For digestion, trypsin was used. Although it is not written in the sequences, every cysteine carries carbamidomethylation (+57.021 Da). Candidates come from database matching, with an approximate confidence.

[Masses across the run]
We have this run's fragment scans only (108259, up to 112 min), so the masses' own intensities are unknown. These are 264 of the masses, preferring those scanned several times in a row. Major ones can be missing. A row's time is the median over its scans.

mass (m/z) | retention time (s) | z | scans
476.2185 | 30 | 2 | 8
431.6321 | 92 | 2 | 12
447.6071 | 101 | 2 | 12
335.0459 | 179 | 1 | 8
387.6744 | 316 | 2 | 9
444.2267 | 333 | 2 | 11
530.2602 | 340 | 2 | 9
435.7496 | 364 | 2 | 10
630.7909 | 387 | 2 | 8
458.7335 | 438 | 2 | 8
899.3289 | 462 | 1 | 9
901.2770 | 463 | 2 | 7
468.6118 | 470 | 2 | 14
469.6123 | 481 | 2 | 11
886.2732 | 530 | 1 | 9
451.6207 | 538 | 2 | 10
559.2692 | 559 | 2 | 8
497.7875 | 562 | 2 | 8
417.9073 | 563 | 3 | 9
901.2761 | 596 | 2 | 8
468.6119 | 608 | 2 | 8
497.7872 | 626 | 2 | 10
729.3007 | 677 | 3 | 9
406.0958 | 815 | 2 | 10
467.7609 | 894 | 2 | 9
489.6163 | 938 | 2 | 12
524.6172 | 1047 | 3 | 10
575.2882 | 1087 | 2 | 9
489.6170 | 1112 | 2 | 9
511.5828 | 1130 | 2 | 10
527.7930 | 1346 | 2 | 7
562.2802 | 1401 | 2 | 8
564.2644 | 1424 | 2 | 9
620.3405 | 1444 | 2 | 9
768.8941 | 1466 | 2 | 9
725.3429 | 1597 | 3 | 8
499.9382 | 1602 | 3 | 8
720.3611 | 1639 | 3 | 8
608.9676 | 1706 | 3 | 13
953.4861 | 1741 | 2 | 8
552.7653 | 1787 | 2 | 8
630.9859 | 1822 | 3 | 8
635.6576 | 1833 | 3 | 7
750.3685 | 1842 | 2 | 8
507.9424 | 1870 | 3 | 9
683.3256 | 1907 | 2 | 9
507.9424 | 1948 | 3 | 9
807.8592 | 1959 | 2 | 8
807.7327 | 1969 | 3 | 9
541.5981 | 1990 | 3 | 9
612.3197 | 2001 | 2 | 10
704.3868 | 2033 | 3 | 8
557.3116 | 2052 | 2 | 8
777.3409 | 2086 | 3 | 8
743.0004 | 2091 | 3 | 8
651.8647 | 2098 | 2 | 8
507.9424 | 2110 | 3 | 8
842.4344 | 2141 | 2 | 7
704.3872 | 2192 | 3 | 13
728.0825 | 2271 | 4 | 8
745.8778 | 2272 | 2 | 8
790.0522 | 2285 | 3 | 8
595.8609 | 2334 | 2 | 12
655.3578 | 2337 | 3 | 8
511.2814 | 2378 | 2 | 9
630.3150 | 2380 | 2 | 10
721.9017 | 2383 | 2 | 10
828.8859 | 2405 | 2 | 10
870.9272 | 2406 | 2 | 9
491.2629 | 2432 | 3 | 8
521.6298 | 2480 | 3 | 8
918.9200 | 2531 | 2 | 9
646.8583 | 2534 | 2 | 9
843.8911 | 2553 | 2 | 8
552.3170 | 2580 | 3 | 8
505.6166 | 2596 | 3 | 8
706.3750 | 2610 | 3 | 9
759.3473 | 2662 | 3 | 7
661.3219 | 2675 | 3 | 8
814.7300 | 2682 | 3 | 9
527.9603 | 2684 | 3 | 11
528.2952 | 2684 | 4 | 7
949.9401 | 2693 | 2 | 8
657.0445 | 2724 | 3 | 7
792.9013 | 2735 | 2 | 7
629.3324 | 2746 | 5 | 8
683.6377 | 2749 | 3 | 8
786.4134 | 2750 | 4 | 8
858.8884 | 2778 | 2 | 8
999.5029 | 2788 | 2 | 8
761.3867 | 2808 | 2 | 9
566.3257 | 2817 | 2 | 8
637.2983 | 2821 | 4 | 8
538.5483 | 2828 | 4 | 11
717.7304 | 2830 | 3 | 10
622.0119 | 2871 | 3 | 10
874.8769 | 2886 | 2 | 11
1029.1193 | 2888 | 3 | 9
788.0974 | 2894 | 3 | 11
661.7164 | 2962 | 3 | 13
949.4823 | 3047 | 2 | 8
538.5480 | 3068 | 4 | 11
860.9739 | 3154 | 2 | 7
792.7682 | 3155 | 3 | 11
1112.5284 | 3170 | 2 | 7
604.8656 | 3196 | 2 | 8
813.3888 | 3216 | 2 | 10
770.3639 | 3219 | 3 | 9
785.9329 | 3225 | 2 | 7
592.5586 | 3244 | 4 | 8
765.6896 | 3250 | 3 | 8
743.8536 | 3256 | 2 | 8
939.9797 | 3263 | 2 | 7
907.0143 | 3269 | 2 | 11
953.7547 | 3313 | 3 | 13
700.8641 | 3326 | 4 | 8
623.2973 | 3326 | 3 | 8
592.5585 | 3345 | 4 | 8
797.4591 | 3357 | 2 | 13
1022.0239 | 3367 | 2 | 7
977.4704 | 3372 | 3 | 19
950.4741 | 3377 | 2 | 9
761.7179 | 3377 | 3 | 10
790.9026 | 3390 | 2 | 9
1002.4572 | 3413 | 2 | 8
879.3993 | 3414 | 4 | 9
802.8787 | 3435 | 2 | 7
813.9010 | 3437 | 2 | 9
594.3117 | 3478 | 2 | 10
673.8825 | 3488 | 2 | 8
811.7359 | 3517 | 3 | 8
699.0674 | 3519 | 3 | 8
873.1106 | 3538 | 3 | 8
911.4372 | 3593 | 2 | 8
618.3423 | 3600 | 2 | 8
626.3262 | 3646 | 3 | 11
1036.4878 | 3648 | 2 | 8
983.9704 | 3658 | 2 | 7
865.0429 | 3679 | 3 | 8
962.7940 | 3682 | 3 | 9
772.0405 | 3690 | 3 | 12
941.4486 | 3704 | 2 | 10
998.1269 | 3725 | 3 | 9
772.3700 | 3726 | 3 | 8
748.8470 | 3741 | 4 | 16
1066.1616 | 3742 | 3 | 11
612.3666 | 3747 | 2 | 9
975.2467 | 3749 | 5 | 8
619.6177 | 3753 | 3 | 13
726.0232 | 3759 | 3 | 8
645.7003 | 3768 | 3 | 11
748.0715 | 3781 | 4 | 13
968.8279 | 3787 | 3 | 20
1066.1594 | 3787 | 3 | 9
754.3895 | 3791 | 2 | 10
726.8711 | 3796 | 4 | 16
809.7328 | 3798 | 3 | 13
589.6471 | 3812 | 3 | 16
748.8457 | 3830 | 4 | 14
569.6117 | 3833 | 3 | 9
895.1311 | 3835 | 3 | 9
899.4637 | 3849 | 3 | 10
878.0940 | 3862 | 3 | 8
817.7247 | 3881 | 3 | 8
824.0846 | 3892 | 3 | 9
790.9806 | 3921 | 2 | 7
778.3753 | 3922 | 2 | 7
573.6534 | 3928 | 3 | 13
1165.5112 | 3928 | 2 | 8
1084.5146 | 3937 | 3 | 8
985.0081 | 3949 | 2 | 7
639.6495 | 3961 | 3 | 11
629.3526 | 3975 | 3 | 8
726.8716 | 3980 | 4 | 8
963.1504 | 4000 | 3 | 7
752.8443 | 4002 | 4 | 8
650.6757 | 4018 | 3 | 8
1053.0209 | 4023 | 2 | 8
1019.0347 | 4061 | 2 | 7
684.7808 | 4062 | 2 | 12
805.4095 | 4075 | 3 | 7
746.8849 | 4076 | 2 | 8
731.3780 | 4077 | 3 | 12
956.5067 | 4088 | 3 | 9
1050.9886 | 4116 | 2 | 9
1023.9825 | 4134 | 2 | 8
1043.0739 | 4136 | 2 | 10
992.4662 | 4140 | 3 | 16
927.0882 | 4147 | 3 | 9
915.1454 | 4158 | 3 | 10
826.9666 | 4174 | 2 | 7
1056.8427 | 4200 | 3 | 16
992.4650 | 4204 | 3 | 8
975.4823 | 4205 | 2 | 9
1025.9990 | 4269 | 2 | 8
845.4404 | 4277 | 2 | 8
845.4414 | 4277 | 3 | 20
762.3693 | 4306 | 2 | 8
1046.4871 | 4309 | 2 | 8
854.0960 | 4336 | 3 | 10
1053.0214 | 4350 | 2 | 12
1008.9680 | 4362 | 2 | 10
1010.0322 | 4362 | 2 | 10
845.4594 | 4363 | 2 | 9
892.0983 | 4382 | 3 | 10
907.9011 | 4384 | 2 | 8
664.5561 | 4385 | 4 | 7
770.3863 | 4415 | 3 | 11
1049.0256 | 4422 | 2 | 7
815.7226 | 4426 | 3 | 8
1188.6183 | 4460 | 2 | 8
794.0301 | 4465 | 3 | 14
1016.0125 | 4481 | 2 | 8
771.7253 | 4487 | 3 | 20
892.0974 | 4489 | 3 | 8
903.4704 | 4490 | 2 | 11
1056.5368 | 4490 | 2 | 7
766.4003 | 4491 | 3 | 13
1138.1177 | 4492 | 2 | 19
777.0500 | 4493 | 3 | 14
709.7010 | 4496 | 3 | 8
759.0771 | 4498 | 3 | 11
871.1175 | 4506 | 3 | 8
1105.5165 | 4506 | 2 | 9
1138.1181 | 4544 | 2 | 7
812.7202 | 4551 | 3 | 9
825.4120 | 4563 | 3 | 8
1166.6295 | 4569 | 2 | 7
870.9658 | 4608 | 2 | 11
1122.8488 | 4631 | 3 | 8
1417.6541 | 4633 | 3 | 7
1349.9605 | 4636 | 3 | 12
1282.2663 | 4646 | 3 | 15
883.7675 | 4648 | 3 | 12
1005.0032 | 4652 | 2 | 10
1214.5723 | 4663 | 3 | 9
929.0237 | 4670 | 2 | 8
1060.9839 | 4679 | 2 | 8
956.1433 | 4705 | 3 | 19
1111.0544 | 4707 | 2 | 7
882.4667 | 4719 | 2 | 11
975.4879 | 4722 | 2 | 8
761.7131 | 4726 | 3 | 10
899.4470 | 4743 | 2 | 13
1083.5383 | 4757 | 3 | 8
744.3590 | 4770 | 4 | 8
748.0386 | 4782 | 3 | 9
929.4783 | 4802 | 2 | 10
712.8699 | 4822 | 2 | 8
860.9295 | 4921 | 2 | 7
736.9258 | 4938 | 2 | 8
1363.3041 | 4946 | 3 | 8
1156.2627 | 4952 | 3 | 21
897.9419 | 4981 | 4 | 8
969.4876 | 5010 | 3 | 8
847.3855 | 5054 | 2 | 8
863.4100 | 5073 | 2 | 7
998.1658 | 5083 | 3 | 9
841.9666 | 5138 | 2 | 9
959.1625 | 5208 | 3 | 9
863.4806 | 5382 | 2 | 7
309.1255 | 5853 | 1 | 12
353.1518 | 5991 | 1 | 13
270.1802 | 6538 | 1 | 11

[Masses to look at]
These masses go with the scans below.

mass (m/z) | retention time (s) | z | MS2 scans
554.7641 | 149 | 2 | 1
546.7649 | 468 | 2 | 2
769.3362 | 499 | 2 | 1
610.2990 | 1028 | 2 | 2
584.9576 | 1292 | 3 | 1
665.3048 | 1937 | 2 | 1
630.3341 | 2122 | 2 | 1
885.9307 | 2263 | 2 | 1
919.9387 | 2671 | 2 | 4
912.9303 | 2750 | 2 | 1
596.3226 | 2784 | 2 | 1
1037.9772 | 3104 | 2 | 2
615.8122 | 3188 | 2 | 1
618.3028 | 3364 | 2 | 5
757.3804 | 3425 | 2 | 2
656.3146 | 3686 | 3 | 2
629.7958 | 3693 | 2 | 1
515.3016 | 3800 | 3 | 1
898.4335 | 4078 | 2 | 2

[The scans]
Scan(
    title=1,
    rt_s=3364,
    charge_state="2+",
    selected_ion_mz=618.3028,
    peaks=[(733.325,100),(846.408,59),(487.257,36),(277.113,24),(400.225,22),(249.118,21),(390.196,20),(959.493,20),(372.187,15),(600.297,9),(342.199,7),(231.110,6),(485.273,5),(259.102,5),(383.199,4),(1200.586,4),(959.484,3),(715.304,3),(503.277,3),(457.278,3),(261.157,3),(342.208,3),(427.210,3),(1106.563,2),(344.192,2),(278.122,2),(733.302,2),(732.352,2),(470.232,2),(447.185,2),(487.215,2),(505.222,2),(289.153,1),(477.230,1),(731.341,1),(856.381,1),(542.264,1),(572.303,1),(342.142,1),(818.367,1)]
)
Marked peaks:
| m/z | ion |
|---|---|
| 249.118 | a2 |
| 259.102 | b2-H2O |
| 261.157 | int. FL |
| 277.113 | b2 |
| 342.199 | int. LLD |
| 372.187 | b3-H2O |
| 383.199 | y4-NH3 |
| 390.196 | b3 |
| 400.225 | y4 |
| 447.185 | int. LDMS |
| 470.232 | y5-NH3 |
| 485.273 | b4-H2O |
| 487.257 | y5 |
| 503.277 | b4 |
| 600.297 | b5-H2O |
| 715.304 | y7-H2O |
| 731.341 | b6-H2O |
| 733.325 | y7 |
| 818.367 | b7-H2O |
| 846.408 | y8 |
| 959.493 | y9 |
| 1106.563 | y10 |
Best candidate: EFLLDMSPAGR
P(correct): 0.99
Alternative assignments: none found

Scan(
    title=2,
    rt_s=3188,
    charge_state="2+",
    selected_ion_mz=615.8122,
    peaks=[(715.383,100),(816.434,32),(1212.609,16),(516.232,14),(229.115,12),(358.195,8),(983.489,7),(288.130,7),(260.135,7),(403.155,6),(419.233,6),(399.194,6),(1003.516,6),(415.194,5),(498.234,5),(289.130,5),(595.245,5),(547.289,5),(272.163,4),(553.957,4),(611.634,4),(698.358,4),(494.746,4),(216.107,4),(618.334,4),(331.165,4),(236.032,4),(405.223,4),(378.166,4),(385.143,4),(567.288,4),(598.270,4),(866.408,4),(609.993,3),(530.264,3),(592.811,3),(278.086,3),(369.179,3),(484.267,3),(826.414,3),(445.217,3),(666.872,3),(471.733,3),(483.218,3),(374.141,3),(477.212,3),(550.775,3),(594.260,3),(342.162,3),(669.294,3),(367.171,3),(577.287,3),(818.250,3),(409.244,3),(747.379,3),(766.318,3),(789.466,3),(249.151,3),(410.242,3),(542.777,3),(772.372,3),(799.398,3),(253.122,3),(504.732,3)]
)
Marked peaks:
| m/z | ion |
|---|---|
| 229.115 | b2 |
| 260.135 | int. WT-CO |
| 288.130 | int. WT |
| 358.195 | y6++ |
| 403.155 | int. DWT |
| 415.194 | b3 |
| 419.233 | y3 |
| 498.234 | b4-H2O |
| 516.232 | b4 |
| 530.264 | y4-NH3 |
| 547.289 | y4 |
| 618.334 | y5 |
| 698.358 | y6-NH3 |
| 715.383 | y6 |
| 799.398 | y7-NH3 |
| 816.434 | y7 |
Best candidate: LDWTPAQFPR
P(correct): 0.99
Alternative assignments: none found

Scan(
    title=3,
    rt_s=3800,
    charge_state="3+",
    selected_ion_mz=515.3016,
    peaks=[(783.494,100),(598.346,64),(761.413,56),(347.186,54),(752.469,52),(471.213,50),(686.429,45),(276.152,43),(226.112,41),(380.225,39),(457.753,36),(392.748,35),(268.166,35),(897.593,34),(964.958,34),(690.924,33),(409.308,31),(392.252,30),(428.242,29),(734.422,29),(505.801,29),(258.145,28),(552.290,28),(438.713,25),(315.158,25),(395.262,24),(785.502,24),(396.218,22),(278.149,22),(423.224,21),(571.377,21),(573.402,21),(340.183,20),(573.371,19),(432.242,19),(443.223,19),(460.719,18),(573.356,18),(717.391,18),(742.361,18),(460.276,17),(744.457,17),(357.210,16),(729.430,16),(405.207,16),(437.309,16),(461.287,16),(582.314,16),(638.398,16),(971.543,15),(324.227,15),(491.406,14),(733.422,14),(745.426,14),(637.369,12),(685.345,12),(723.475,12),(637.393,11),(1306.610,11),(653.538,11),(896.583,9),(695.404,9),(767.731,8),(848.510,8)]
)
Marked peaks:
| m/z | ion |
|---|---|
| 258.145 | y2-H2O |
| 276.152 | y2 |
| 324.227 | int. LPI |
| 347.186 | y3 |
| 357.210 | int. DKL |
| 392.252 | y7++ |
| 405.207 | b4 |
| 437.309 | int. LPIL |
| 460.276 | y4 |
| 573.356 | y5 |
| 686.429 | y6 |
| 690.924 | y13++ |
| 733.422 | a7 |
| 761.413 | b7 |
| 783.494 | y7 |
| 896.583 | y8 |
| 971.543 | b9 |
Best candidate: YGIADKLPILIAEK
P(correct): 0.99
Alternative assignments: none found

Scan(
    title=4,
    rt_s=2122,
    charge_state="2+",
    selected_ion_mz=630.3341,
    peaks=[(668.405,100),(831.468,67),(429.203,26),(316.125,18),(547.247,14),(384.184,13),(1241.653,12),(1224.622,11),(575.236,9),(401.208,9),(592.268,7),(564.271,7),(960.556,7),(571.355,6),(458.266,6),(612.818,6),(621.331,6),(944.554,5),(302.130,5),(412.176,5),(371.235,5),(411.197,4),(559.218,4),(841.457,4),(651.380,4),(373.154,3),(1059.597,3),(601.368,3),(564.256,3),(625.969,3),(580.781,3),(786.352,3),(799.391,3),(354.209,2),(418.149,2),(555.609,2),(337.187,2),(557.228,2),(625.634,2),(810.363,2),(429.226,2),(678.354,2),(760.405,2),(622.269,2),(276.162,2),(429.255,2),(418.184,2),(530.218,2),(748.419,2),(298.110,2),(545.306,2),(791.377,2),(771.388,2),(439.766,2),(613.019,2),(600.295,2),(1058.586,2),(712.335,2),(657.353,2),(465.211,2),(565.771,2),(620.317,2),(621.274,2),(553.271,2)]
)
Marked peaks:
| m/z | ion |
|---|---|
| 298.110 | b3-H2O |
| 316.125 | b3 |
| 354.209 | y3-NH3 |
| 371.235 | y3 |
| 411.197 | b4-H2O |
| 412.176 | b4-NH3 |
| 429.203 | b4 |
| 458.266 | y4 |
| 564.271 | a5 |
| 571.355 | y5 |
| 575.236 | b5-NH3 |
| 592.268 | b5 |
| 621.331 | precursor-H2O++ |
| 651.380 | y6-NH3 |
| 668.405 | y6 |
| 831.468 | y7 |
| 944.554 | y8 |
| 1058.586 | y9 |
Best candidate: NSNIYPLSPVR
P(correct): 0.99
Alternative assignments: none found

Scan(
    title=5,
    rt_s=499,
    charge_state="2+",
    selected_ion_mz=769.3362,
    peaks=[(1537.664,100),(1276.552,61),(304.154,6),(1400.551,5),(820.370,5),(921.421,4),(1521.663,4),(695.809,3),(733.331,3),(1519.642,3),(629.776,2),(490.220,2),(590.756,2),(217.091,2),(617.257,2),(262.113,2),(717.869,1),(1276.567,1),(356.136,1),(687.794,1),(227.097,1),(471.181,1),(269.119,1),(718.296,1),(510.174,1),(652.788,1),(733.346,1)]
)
Marked peaks:
| m/z | ion |
|---|---|
| 471.181 | b4-NH3 |
| 490.220 | y4 |
| 617.257 | b5 |
| 629.776 | y11-H2O++ |
| 695.809 | y12++ |
| 718.296 | b6 |
| 733.346 | y6 |
| 820.370 | y7 |
| 921.421 | y8 |
| 1276.567 | y11 |
| 1537.664 | precursor |
Best candidate: FNPEETSKDADER
P(correct): 0.90
Alternative assignments: none found

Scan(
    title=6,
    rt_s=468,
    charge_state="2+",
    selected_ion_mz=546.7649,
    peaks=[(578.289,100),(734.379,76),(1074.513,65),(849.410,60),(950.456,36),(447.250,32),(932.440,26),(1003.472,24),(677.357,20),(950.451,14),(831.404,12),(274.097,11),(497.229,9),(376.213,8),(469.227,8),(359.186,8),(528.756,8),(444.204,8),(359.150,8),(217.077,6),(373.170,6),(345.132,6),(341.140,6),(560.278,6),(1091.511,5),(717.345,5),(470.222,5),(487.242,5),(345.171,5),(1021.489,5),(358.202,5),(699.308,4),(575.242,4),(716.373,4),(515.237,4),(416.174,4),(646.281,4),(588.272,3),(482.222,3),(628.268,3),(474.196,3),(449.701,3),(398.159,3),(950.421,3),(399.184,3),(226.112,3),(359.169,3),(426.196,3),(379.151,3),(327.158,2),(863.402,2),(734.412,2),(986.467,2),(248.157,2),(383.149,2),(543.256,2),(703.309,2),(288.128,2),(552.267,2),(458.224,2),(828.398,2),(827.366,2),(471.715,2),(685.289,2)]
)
Marked peaks:
| m/z | ion |
|---|---|
| 226.112 | b3-H2O |
| 248.157 | y2 |
| 341.140 | b4-H2O |
| 358.202 | y3-H2O |
| 359.150 | b4 |
| 359.169 | int. GVMA |
| 359.186 | y3-NH3 |
| 373.170 | int. TDGV |
| 376.213 | y3 |
| 398.159 | b5-H2O |
| 416.174 | b5 |
| 447.250 | y4 |
| 487.242 | a6 |
| 497.229 | b6-H2O |
| 515.237 | b6 |
| 560.278 | y5-H2O |
| 578.289 | y5 |
| 628.268 | b7-H2O |
| 646.281 | b7 |
| 677.357 | y6 |
| 699.308 | b8-H2O |
| 716.373 | y7-H2O |
| 717.345 | y7-NH3 |
| 734.379 | y7 |
| 827.366 | b9-H2O |
| 831.404 | y8-H2O |
| 849.410 | y8 |
| 932.440 | y9-H2O |
| 950.456 | y9 |
| 1003.472 | y10-H2O |
| 1021.489 | y10 |
Best candidate: AATDGVMAQTK
P(correct): 0.99
Alternative assignments: none found

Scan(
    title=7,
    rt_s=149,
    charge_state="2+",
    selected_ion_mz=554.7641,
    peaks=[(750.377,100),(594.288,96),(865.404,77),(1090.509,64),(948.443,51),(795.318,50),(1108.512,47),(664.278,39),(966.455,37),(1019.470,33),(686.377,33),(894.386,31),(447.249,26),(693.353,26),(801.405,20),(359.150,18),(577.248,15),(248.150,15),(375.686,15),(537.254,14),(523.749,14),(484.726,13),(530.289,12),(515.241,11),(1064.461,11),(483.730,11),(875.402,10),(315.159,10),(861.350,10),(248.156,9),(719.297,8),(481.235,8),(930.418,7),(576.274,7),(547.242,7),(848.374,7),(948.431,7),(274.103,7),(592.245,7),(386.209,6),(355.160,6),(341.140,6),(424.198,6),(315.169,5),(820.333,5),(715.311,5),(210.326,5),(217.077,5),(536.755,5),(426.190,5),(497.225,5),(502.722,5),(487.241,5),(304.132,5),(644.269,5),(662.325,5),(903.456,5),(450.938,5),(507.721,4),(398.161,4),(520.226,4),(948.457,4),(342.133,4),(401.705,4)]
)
Against scan 6, this peptide measures about 16.00 Da heavier. Recurring here: scan 6's b4, b6, y2 and y4. Moved by the same mass: that scan's y5 to 594.288, y6 to 693.353, y7 to 750.377, y8 to 865.404, y9 to 966.455.
Marked peaks:
| m/z | ion |
|---|---|
| 248.156 | y2 |
| 274.103 | int. TDG |
| 304.132 | int. GVM[Oxidation] |
| 341.140 | b4-H2O |
| 359.150 | b4 |
| 375.686 | y7++ |
| 398.161 | b5-H2O |
| 424.198 | y8-H2O++ |
| 447.249 | y4 |
| 483.730 | y9++ |
| 497.225 | b6-H2O |
| 515.241 | b6 |
| 530.289 | y5-CH4SO |
| 576.274 | y5-H2O |
| 594.288 | y5 |
| 644.269 | b7-H2O |
| 686.377 | y7-CH4SO |
| 693.353 | y6 |
| 715.311 | b8-H2O |
| 750.377 | y7 |
| 801.405 | y8-CH4SO |
| 848.374 | y8-NH3 |
| 865.404 | y8 |
| 948.443 | y9-H2O |
| 966.455 | y9 |
| 1019.470 | y10-H2O |
Best candidate: AATDGVM[Oxidation]AQTK
P(correct): 0.99
Alternative assignments: none found

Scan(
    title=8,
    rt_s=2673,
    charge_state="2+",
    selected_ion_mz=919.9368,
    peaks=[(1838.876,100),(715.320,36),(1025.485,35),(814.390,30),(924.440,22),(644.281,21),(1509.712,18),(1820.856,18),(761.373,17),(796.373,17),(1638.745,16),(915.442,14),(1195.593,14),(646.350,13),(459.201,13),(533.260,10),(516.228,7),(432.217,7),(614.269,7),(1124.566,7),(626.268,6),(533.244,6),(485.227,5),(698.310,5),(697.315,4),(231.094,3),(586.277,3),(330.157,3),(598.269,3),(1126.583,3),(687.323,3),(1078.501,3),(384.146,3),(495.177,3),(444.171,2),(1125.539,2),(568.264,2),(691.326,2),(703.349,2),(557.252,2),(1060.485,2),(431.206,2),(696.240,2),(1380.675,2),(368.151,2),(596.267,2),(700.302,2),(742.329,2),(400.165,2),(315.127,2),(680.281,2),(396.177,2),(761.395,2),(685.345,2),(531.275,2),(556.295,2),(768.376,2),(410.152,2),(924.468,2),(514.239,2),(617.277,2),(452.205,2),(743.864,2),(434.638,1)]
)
Marked peaks: -
Best candidate: none found

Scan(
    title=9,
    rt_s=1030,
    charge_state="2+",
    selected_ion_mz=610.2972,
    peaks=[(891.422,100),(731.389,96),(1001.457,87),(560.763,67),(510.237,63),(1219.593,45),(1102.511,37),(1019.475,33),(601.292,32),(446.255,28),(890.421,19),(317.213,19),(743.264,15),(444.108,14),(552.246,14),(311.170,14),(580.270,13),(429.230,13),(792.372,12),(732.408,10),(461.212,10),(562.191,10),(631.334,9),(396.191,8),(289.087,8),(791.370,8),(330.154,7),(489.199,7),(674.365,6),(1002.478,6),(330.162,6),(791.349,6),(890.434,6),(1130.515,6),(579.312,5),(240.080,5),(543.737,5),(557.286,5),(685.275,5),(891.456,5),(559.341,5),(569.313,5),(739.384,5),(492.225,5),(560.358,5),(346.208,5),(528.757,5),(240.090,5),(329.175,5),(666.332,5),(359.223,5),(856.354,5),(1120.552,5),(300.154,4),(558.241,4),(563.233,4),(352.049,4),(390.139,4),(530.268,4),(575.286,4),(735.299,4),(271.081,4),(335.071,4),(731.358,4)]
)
Marked peaks:
| m/z | ion |
|---|---|
| 300.154 | int. IEG |
| 311.170 | b3-H2O |
| 317.213 | y3 |
| 329.175 | y6-NH3++ |
| 390.139 | int. TQC |
| 429.230 | y4-NH3 |
| 446.255 | y4 |
| 461.212 | a4 |
| 489.199 | b4 |
| 510.237 | y9++ |
| 552.246 | y10-NH3++ |
| 559.341 | y5 |
| 560.763 | y10++ |
| 601.292 | precursor-H2O++ |
| 674.365 | y6 |
| 731.389 | y7 |
| 891.422 | y8 |
| 1001.457 | y9-H2O |
| 1019.475 | y9 |
| 1102.511 | y10-H2O |
| 1219.593 | precursor |
Best candidate: VTQCGDIEGLK
P(correct): 0.99
Alternative assignments: none found

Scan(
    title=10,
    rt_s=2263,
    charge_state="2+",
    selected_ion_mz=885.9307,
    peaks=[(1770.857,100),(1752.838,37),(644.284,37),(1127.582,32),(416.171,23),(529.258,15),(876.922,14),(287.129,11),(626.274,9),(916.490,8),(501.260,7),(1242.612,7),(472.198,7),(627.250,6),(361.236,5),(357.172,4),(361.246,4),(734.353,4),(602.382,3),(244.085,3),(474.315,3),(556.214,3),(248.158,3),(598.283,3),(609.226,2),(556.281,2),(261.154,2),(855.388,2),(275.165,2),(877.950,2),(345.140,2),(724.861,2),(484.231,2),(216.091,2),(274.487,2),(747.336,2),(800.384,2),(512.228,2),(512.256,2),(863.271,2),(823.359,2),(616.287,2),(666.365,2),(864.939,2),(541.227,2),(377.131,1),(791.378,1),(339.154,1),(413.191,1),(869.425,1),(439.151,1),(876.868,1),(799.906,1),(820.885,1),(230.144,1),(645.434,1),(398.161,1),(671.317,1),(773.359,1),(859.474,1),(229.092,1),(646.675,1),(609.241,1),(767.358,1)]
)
Marked peaks:
| m/z | ion |
|---|---|
| 248.158 | y2 |
| 345.140 | int. TNE |
| 361.246 | y3 |
| 398.161 | b4-H2O |
| 416.171 | b4 |
| 512.228 | b5-NH3 |
| 529.258 | b5 |
| 602.382 | y5 |
| 616.287 | a6 |
| 626.274 | b6-H2O |
| 627.250 | b6-NH3 |
| 644.284 | b6 |
| 734.353 | y13-NH3++ |
| 791.378 | y14-NH3++ |
| 799.906 | y14++ |
| 855.388 | b8 |
| 859.474 | y7 |
| 876.922 | precursor-H2O++ |
| 916.490 | y8 |
| 1127.582 | y10 |
| 1242.612 | y11 |
| 1770.857 | precursor |
Best candidate: ATNELDPNGPCQIITK
P(correct): 0.99
Alternative assignments: none found

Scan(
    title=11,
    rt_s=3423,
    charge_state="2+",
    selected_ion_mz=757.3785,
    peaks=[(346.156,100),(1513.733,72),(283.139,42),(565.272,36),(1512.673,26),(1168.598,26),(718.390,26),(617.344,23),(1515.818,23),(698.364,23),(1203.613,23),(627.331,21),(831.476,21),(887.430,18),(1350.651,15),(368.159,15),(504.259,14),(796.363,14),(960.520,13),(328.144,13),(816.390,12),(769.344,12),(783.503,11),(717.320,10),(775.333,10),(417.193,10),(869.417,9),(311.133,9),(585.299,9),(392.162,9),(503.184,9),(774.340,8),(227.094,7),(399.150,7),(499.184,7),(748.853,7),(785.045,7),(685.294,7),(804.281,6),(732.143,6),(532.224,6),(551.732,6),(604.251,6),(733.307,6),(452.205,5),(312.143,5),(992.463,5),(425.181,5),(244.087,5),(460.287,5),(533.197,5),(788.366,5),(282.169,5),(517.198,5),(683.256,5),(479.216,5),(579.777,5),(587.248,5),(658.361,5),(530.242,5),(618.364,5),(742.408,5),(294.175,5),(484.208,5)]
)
Marked peaks: -
Best candidate: unknown

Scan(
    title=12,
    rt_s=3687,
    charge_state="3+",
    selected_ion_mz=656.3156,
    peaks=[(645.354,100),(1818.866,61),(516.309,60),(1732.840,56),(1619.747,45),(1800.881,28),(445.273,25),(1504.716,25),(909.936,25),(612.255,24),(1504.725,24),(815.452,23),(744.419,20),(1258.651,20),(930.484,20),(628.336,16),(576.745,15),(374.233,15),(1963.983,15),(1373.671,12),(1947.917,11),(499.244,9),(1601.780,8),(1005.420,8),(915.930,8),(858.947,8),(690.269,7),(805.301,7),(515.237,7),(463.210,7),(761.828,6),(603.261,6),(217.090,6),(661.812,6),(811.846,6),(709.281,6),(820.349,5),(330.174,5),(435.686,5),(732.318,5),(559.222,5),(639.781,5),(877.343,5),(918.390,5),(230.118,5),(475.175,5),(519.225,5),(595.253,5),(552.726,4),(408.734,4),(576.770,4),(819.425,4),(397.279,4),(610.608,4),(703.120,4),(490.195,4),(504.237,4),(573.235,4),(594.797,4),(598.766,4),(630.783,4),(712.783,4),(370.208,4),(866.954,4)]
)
Marked peaks:
| m/z | ion |
|---|---|
| 330.174 | b3-H2O |
| 370.208 | int. AAVQ |
| 374.233 | y3 |
| 445.273 | y4 |
| 463.210 | b4 |
| 490.195 | int. DMDK |
| 516.309 | y5 |
| 519.225 | b9++ |
| 576.745 | b10++ |
| 603.261 | b11-H2O++ |
| 612.255 | b11++ |
| 628.336 | y6-NH3 |
| 645.354 | y6 |
| 661.812 | b12++ |
| 709.281 | b6 |
| 744.419 | y7 |
| 761.828 | b14++ |
| 815.452 | y8 |
| 820.349 | b7-NH3 |
| 930.484 | y9 |
| 1258.651 | y12 |
| 1373.671 | y13 |
| 1504.725 | y14 |
| 1619.747 | y15 |
| 1732.840 | y16 |
Best candidate: FSLDMDKEADAVEAAVQK
P(correct): 0.99
Alternative assignments: none found

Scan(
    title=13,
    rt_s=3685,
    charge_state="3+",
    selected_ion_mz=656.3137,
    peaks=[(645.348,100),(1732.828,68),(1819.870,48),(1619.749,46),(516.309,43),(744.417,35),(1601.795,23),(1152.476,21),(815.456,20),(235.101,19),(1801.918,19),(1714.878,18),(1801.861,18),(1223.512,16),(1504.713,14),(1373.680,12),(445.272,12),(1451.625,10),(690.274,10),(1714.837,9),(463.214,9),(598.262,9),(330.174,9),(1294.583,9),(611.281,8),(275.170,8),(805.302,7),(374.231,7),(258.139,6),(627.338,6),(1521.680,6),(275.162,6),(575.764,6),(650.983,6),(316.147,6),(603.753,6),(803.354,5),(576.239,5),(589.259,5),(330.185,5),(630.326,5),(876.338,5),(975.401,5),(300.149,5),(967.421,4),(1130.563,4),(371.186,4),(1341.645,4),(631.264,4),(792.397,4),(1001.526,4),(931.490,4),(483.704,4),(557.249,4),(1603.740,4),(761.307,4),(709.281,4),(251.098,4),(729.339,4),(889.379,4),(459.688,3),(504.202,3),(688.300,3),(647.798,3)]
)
Same precursor as scan 12 and at about the same time. The peaks in common include that scan's y5, y6, y7, y8, y13, y14, y15 and y16.
Marked peaks:
| m/z | ion |
|---|---|
| 235.101 | b2 |
| 258.139 | y2-NH3 |
| 275.170 | y2 |
| 316.147 | int. SLD |
| 330.185 | b3-H2O |
| 374.231 | y3 |
| 445.272 | y4 |
| 463.214 | b4 |
| 483.704 | b8++ |
| 516.309 | y5 |
| 576.239 | b5-H2O |
| 603.753 | b11-NH3++ |
| 627.338 | y6-H2O |
| 645.348 | y6 |
| 709.281 | b6 |
| 744.417 | y7 |
| 815.456 | y8 |
| 1001.526 | y10 |
| 1130.563 | y11 |
| 1152.476 | b10 |
| 1223.512 | b11 |
| 1373.680 | y13 |
| 1451.625 | b13 |
| 1504.713 | y14 |
| 1619.749 | y15 |
| 1714.837 | y16-H2O |
| 1732.828 | y16 |
| 1801.861 | y17-H2O |
| 1819.870 | y17 |
Best candidate: FSLDMDKEADAVEAAVQK
P(correct): 0.99
Alternative assignments: none found

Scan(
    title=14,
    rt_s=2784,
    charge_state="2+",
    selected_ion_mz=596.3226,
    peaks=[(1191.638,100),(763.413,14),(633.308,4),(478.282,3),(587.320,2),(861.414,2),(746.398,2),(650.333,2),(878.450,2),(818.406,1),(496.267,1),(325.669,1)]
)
Marked peaks:
| m/z | ion |
|---|---|
| 325.669 | y5++ |
| 478.282 | y3 |
| 496.267 | y8++ |
| 587.320 | precursor-H2O++ |
| 633.308 | y5-NH3 |
| 650.333 | y5 |
| 746.398 | y6-NH3 |
| 763.413 | y6 |
| 861.414 | y7-NH3 |
| 878.450 | y7 |
| 1191.638 | precursor |
Best candidate: SLIDLGDRFR
P(correct): 0.99
Alternative assignments: none found

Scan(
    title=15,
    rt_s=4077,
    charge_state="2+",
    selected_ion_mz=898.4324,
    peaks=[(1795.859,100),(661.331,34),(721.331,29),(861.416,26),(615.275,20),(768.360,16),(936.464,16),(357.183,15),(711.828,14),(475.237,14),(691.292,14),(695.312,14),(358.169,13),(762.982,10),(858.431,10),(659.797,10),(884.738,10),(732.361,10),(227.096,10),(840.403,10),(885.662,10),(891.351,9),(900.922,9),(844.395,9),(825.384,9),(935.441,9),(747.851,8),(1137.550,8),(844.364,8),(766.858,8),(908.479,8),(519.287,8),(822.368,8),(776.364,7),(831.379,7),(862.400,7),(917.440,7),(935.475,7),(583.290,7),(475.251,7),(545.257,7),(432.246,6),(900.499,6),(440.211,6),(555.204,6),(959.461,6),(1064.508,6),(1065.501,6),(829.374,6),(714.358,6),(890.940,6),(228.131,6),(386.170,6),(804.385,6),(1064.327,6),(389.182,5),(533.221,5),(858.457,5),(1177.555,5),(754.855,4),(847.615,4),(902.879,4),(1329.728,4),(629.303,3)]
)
Marked peaks:
| m/z | ion |
|---|---|
| 357.183 | y3-NH3 |
| 389.182 | b3-NH3 |
| 475.251 | y4 |
| 661.331 | y5 |
| 711.828 | b11++ |
| 714.358 | y6-H2O |
| 721.331 | b5 |
| 732.361 | y6 |
| 766.858 | b12-H2O++ |
| 822.368 | b6 |
| 831.379 | b13-NH3++ |
| 844.395 | y7-NH3 |
| 861.416 | y7 |
| 917.440 | b7-H2O |
| 935.475 | b7 |
| 1064.508 | b8 |
| 1795.859 | precursor |
Best candidate: YNKWETIEAWTQQV
P(correct): 0.99
Alternative assignments: none found

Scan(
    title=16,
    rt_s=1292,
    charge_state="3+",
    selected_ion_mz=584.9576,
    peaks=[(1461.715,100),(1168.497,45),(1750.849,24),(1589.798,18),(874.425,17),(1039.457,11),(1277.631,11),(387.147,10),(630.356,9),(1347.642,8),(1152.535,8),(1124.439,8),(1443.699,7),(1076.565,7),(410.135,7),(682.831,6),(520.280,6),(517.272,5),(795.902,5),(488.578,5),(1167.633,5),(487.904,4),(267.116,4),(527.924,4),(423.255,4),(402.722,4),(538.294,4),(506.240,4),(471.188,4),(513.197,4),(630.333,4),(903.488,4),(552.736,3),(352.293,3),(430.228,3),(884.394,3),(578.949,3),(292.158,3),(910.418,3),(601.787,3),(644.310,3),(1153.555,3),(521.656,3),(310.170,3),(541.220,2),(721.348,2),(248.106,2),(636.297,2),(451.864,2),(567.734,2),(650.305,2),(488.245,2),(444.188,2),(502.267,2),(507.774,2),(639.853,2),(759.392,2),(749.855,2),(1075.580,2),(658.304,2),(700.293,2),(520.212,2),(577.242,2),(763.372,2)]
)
Marked peaks:
| m/z | ion |
|---|---|
| 310.170 | y2 |
| 387.147 | int. PSSD |
| 423.255 | y3 |
| 538.294 | y9++ |
| 578.949 | precursor-H2O+++ |
| 682.831 | y12++ |
| 903.488 | y7 |
| 1075.580 | y9 |
| 1277.631 | y11 |
| 1347.642 | y12-NH3 |
| 1443.699 | b13 |
| 1461.715 | y13 |
| 1589.798 | y14 |
Best candidate: YKPSSDTATHLELYK
P(correct): 0.98
Alternative assignments: none found

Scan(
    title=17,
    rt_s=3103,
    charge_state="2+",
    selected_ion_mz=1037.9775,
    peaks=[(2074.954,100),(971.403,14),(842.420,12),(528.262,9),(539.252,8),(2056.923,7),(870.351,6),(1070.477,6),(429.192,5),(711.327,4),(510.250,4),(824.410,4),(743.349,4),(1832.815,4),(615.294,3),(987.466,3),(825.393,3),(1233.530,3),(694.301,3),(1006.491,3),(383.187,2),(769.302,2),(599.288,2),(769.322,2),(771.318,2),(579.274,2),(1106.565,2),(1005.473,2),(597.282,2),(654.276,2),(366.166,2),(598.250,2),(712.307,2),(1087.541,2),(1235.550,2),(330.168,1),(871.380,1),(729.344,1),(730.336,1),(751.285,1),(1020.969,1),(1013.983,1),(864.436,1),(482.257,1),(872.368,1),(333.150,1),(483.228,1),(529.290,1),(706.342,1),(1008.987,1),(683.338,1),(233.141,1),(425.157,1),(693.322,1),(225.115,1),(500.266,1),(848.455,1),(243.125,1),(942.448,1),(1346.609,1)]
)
Marked peaks:
| m/z | ion |
|---|---|
| 429.192 | b4 |
| 500.266 | a5 |
| 510.250 | b5-H2O |
| 528.262 | b5 |
| 539.252 | y5 |
| 597.282 | b6-H2O |
| 615.294 | b6 |
| 654.276 | y6 |
| 711.327 | b7-H2O |
| 712.307 | b7-NH3 |
| 729.344 | b7 |
| 751.285 | y7-H2O |
| 769.302 | y7 |
| 824.410 | b8-H2O |
| 825.393 | b8-NH3 |
| 842.420 | b8 |
| 870.351 | y8 |
| 971.403 | y9 |
| 987.466 | b9-H2O |
| 1005.473 | b9 |
| 1070.477 | y10 |
| 1233.530 | y11 |
| 1346.609 | y12 |
| 1832.815 | y17 |
Best candidate: ELGEVSNLYVTTDDGSYGR
P(correct): 0.99
Alternative assignments: none found

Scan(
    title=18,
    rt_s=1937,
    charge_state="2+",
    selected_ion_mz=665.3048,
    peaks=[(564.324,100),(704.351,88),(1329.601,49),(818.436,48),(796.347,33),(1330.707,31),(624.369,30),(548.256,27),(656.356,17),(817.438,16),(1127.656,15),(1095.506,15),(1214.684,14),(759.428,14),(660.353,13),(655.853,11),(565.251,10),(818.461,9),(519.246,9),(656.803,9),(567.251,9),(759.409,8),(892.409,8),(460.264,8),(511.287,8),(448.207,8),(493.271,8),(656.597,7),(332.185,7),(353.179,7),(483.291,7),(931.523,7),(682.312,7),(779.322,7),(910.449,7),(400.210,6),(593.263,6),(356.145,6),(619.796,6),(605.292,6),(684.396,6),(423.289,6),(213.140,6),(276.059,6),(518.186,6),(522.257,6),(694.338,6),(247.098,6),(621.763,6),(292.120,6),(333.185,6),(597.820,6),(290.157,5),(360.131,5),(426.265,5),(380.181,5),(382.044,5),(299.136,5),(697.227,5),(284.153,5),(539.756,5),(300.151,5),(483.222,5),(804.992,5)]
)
Marked peaks:
| m/z | ion |
|---|---|
| 292.120 | b3 |
| 333.185 | y3 |
| 448.207 | y4 |
| 519.246 | y5 |
| 548.256 | y10++ |
| 656.803 | precursor-NH3++ |
| 682.312 | y6 |
| 779.322 | y7-NH3 |
| 796.347 | y7 |
| 892.409 | y8-NH3 |
| 1095.506 | y10 |
| 1329.601 | precursor |
Best candidate: SFGELNYADASR
P(correct): 0.99
Alternative assignments: none found

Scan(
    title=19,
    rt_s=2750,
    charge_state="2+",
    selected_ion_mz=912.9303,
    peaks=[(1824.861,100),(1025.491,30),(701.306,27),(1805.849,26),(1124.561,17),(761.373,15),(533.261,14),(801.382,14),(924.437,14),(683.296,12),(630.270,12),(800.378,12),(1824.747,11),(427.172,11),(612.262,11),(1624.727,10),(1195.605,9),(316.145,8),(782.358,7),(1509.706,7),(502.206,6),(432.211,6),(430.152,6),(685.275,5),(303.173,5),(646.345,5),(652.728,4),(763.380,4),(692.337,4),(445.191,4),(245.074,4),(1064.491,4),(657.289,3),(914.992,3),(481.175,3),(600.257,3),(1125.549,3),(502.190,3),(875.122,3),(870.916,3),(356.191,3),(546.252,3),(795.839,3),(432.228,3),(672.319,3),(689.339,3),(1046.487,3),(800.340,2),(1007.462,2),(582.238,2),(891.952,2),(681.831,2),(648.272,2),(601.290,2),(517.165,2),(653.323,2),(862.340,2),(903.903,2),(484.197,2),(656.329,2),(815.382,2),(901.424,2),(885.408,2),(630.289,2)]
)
Marked peaks:
| m/z | ion |
|---|---|
| 245.074 | int. DE |
| 303.173 | y3 |
| 316.145 | b3 |
| 356.191 | int. GQAV |
| 427.172 | b4-H2O |
| 430.152 | int. DEGQ |
| 432.228 | y4 |
| 445.191 | b4 |
| 484.197 | b5-H2O |
| 502.206 | b5 |
| 533.261 | y5 |
| 612.262 | b6-H2O |
| 630.270 | b6 |
| 646.345 | y6 |
| 653.323 | y12-H2O++ |
| 681.831 | y13-H2O++ |
| 683.296 | b7-H2O |
| 701.306 | b7 |
| 761.373 | y7 |
| 782.358 | b8-H2O |
| 800.378 | b8 |
| 901.424 | b9 |
| 924.437 | y8 |
| 1007.462 | y9-H2O |
| 1025.491 | y9 |
| 1046.487 | b10-H2O |
| 1064.491 | b10 |
| 1124.561 | y10 |
| 1195.605 | y11 |
| 1509.706 | y14 |
| 1624.727 | y15 |
| 1824.861 | precursor |
Best candidate: SLDEGQAVTYDLTEGAR
P(correct): 0.99
Alternative assignments: none found

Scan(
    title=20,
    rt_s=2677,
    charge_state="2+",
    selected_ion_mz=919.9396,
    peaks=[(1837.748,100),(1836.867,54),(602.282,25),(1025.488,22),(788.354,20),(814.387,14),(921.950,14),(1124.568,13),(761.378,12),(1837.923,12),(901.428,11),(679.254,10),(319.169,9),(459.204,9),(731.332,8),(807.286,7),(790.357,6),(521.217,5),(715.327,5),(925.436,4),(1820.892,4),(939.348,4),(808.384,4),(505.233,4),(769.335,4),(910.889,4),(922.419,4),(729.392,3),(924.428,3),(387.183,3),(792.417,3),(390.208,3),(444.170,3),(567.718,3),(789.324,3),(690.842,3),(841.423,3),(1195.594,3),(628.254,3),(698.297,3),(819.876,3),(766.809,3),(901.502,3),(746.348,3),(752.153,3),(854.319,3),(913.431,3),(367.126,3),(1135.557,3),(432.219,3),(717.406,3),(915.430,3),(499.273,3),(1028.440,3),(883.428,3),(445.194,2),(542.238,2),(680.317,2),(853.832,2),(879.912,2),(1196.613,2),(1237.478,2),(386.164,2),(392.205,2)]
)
Marked peaks: -
Best candidate: unassigned

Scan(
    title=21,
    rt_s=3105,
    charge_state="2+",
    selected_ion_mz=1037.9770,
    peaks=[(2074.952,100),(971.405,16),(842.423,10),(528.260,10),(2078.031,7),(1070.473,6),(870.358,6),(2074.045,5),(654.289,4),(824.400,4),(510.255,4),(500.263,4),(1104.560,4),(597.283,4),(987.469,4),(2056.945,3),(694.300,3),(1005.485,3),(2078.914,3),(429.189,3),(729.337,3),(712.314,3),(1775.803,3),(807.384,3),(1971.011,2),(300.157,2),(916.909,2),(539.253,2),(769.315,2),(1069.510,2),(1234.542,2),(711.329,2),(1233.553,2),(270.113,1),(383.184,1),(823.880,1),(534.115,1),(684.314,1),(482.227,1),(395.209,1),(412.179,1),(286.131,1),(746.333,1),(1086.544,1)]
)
The same precursor as scan 17 and at about the same time. Recurring here: that scan's b9, y5, y6, y7, y8, y9, y10 and y11.
Marked peaks:
| m/z | ion |
|---|---|
| 300.157 | b3 |
| 395.209 | y3 |
| 482.227 | y4 |
| 510.255 | b5-H2O |
| 528.260 | b5 |
| 539.253 | y5 |
| 597.283 | b6-H2O |
| 654.289 | y6 |
| 711.329 | b7-H2O |
| 712.314 | b7-NH3 |
| 729.337 | b7 |
| 769.315 | y7 |
| 823.880 | y15++ |
| 824.400 | b8-H2O |
| 842.423 | b8 |
| 870.358 | y8 |
| 916.909 | y17++ |
| 971.405 | y9 |
| 987.469 | b9-H2O |
| 1005.485 | b9 |
| 1070.473 | y10 |
| 1086.544 | b10-H2O |
| 1104.560 | b10 |
| 1233.553 | y11 |
| 1775.803 | y16 |
| 2074.952 | precursor |
Best candidate: ELGEVSNLYVTTDDGSYGR
P(correct): 0.99
Alternative assignments: none found

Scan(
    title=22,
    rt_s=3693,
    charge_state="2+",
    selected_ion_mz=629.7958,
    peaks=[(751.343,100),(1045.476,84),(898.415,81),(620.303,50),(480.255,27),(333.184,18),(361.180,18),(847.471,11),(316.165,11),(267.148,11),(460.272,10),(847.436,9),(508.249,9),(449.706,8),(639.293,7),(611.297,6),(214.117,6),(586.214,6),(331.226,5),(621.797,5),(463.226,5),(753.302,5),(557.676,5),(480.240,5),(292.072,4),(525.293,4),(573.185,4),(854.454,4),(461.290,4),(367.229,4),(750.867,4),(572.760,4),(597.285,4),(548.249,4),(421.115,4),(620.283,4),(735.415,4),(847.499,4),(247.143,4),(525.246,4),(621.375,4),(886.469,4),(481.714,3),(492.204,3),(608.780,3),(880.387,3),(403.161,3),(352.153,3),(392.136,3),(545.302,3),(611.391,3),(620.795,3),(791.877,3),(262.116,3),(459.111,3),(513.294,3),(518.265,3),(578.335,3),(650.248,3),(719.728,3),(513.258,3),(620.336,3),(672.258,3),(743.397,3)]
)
Marked peaks:
| m/z | ion |
|---|---|
| 214.117 | b3 |
| 247.143 | int. VF |
| 331.226 | y3 |
| 361.180 | b4 |
| 403.161 | int. CEL |
| 421.115 | int. MCE |
| 449.706 | y7++ |
| 460.272 | y4 |
| 480.255 | a5 |
| 508.249 | b5 |
| 525.246 | int. VFFM |
| 586.214 | int. FFMC |
| 611.297 | a6 |
| 620.303 | y5 |
| 620.795 | precursor-H2O++ |
| 639.293 | b6 |
| 751.343 | y6 |
| 880.387 | y7-H2O |
| 898.415 | y7 |
| 1045.476 | y8 |
Best candidate: GGVFFMCELAK
P(correct): 0.99
Alternative assignments: none found

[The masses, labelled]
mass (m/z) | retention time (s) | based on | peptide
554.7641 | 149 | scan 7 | AATDGVM[Oxidation]AQTK
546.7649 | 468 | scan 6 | AATDGVMAQTK
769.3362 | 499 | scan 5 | FNPEETSKDADER
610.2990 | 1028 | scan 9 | VTQCGDIEGLK
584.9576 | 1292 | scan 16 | YKPSSDTATHLELYK
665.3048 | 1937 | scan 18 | SFGELNYADASR
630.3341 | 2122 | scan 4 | NSNIYPLSPVR
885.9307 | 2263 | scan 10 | ATNELDPNGPCQIITK
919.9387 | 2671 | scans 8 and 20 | unknown
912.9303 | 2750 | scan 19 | SLDEGQAVTYDLTEGAR
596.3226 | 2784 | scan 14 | SLIDLGDRFR
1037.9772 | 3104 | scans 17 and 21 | ELGEVSNLYVTTDDGSYGR
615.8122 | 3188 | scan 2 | LDWTPAQFPR
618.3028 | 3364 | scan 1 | EFLLDMSPAGR
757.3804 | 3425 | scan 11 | unknown
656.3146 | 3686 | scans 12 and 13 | FSLDMDKEADAVEAAVQK
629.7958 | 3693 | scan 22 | GGVFFMCELAK
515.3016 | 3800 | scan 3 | YGIADKLPILIAEK
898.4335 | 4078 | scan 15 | YNKWETIEAWTQQV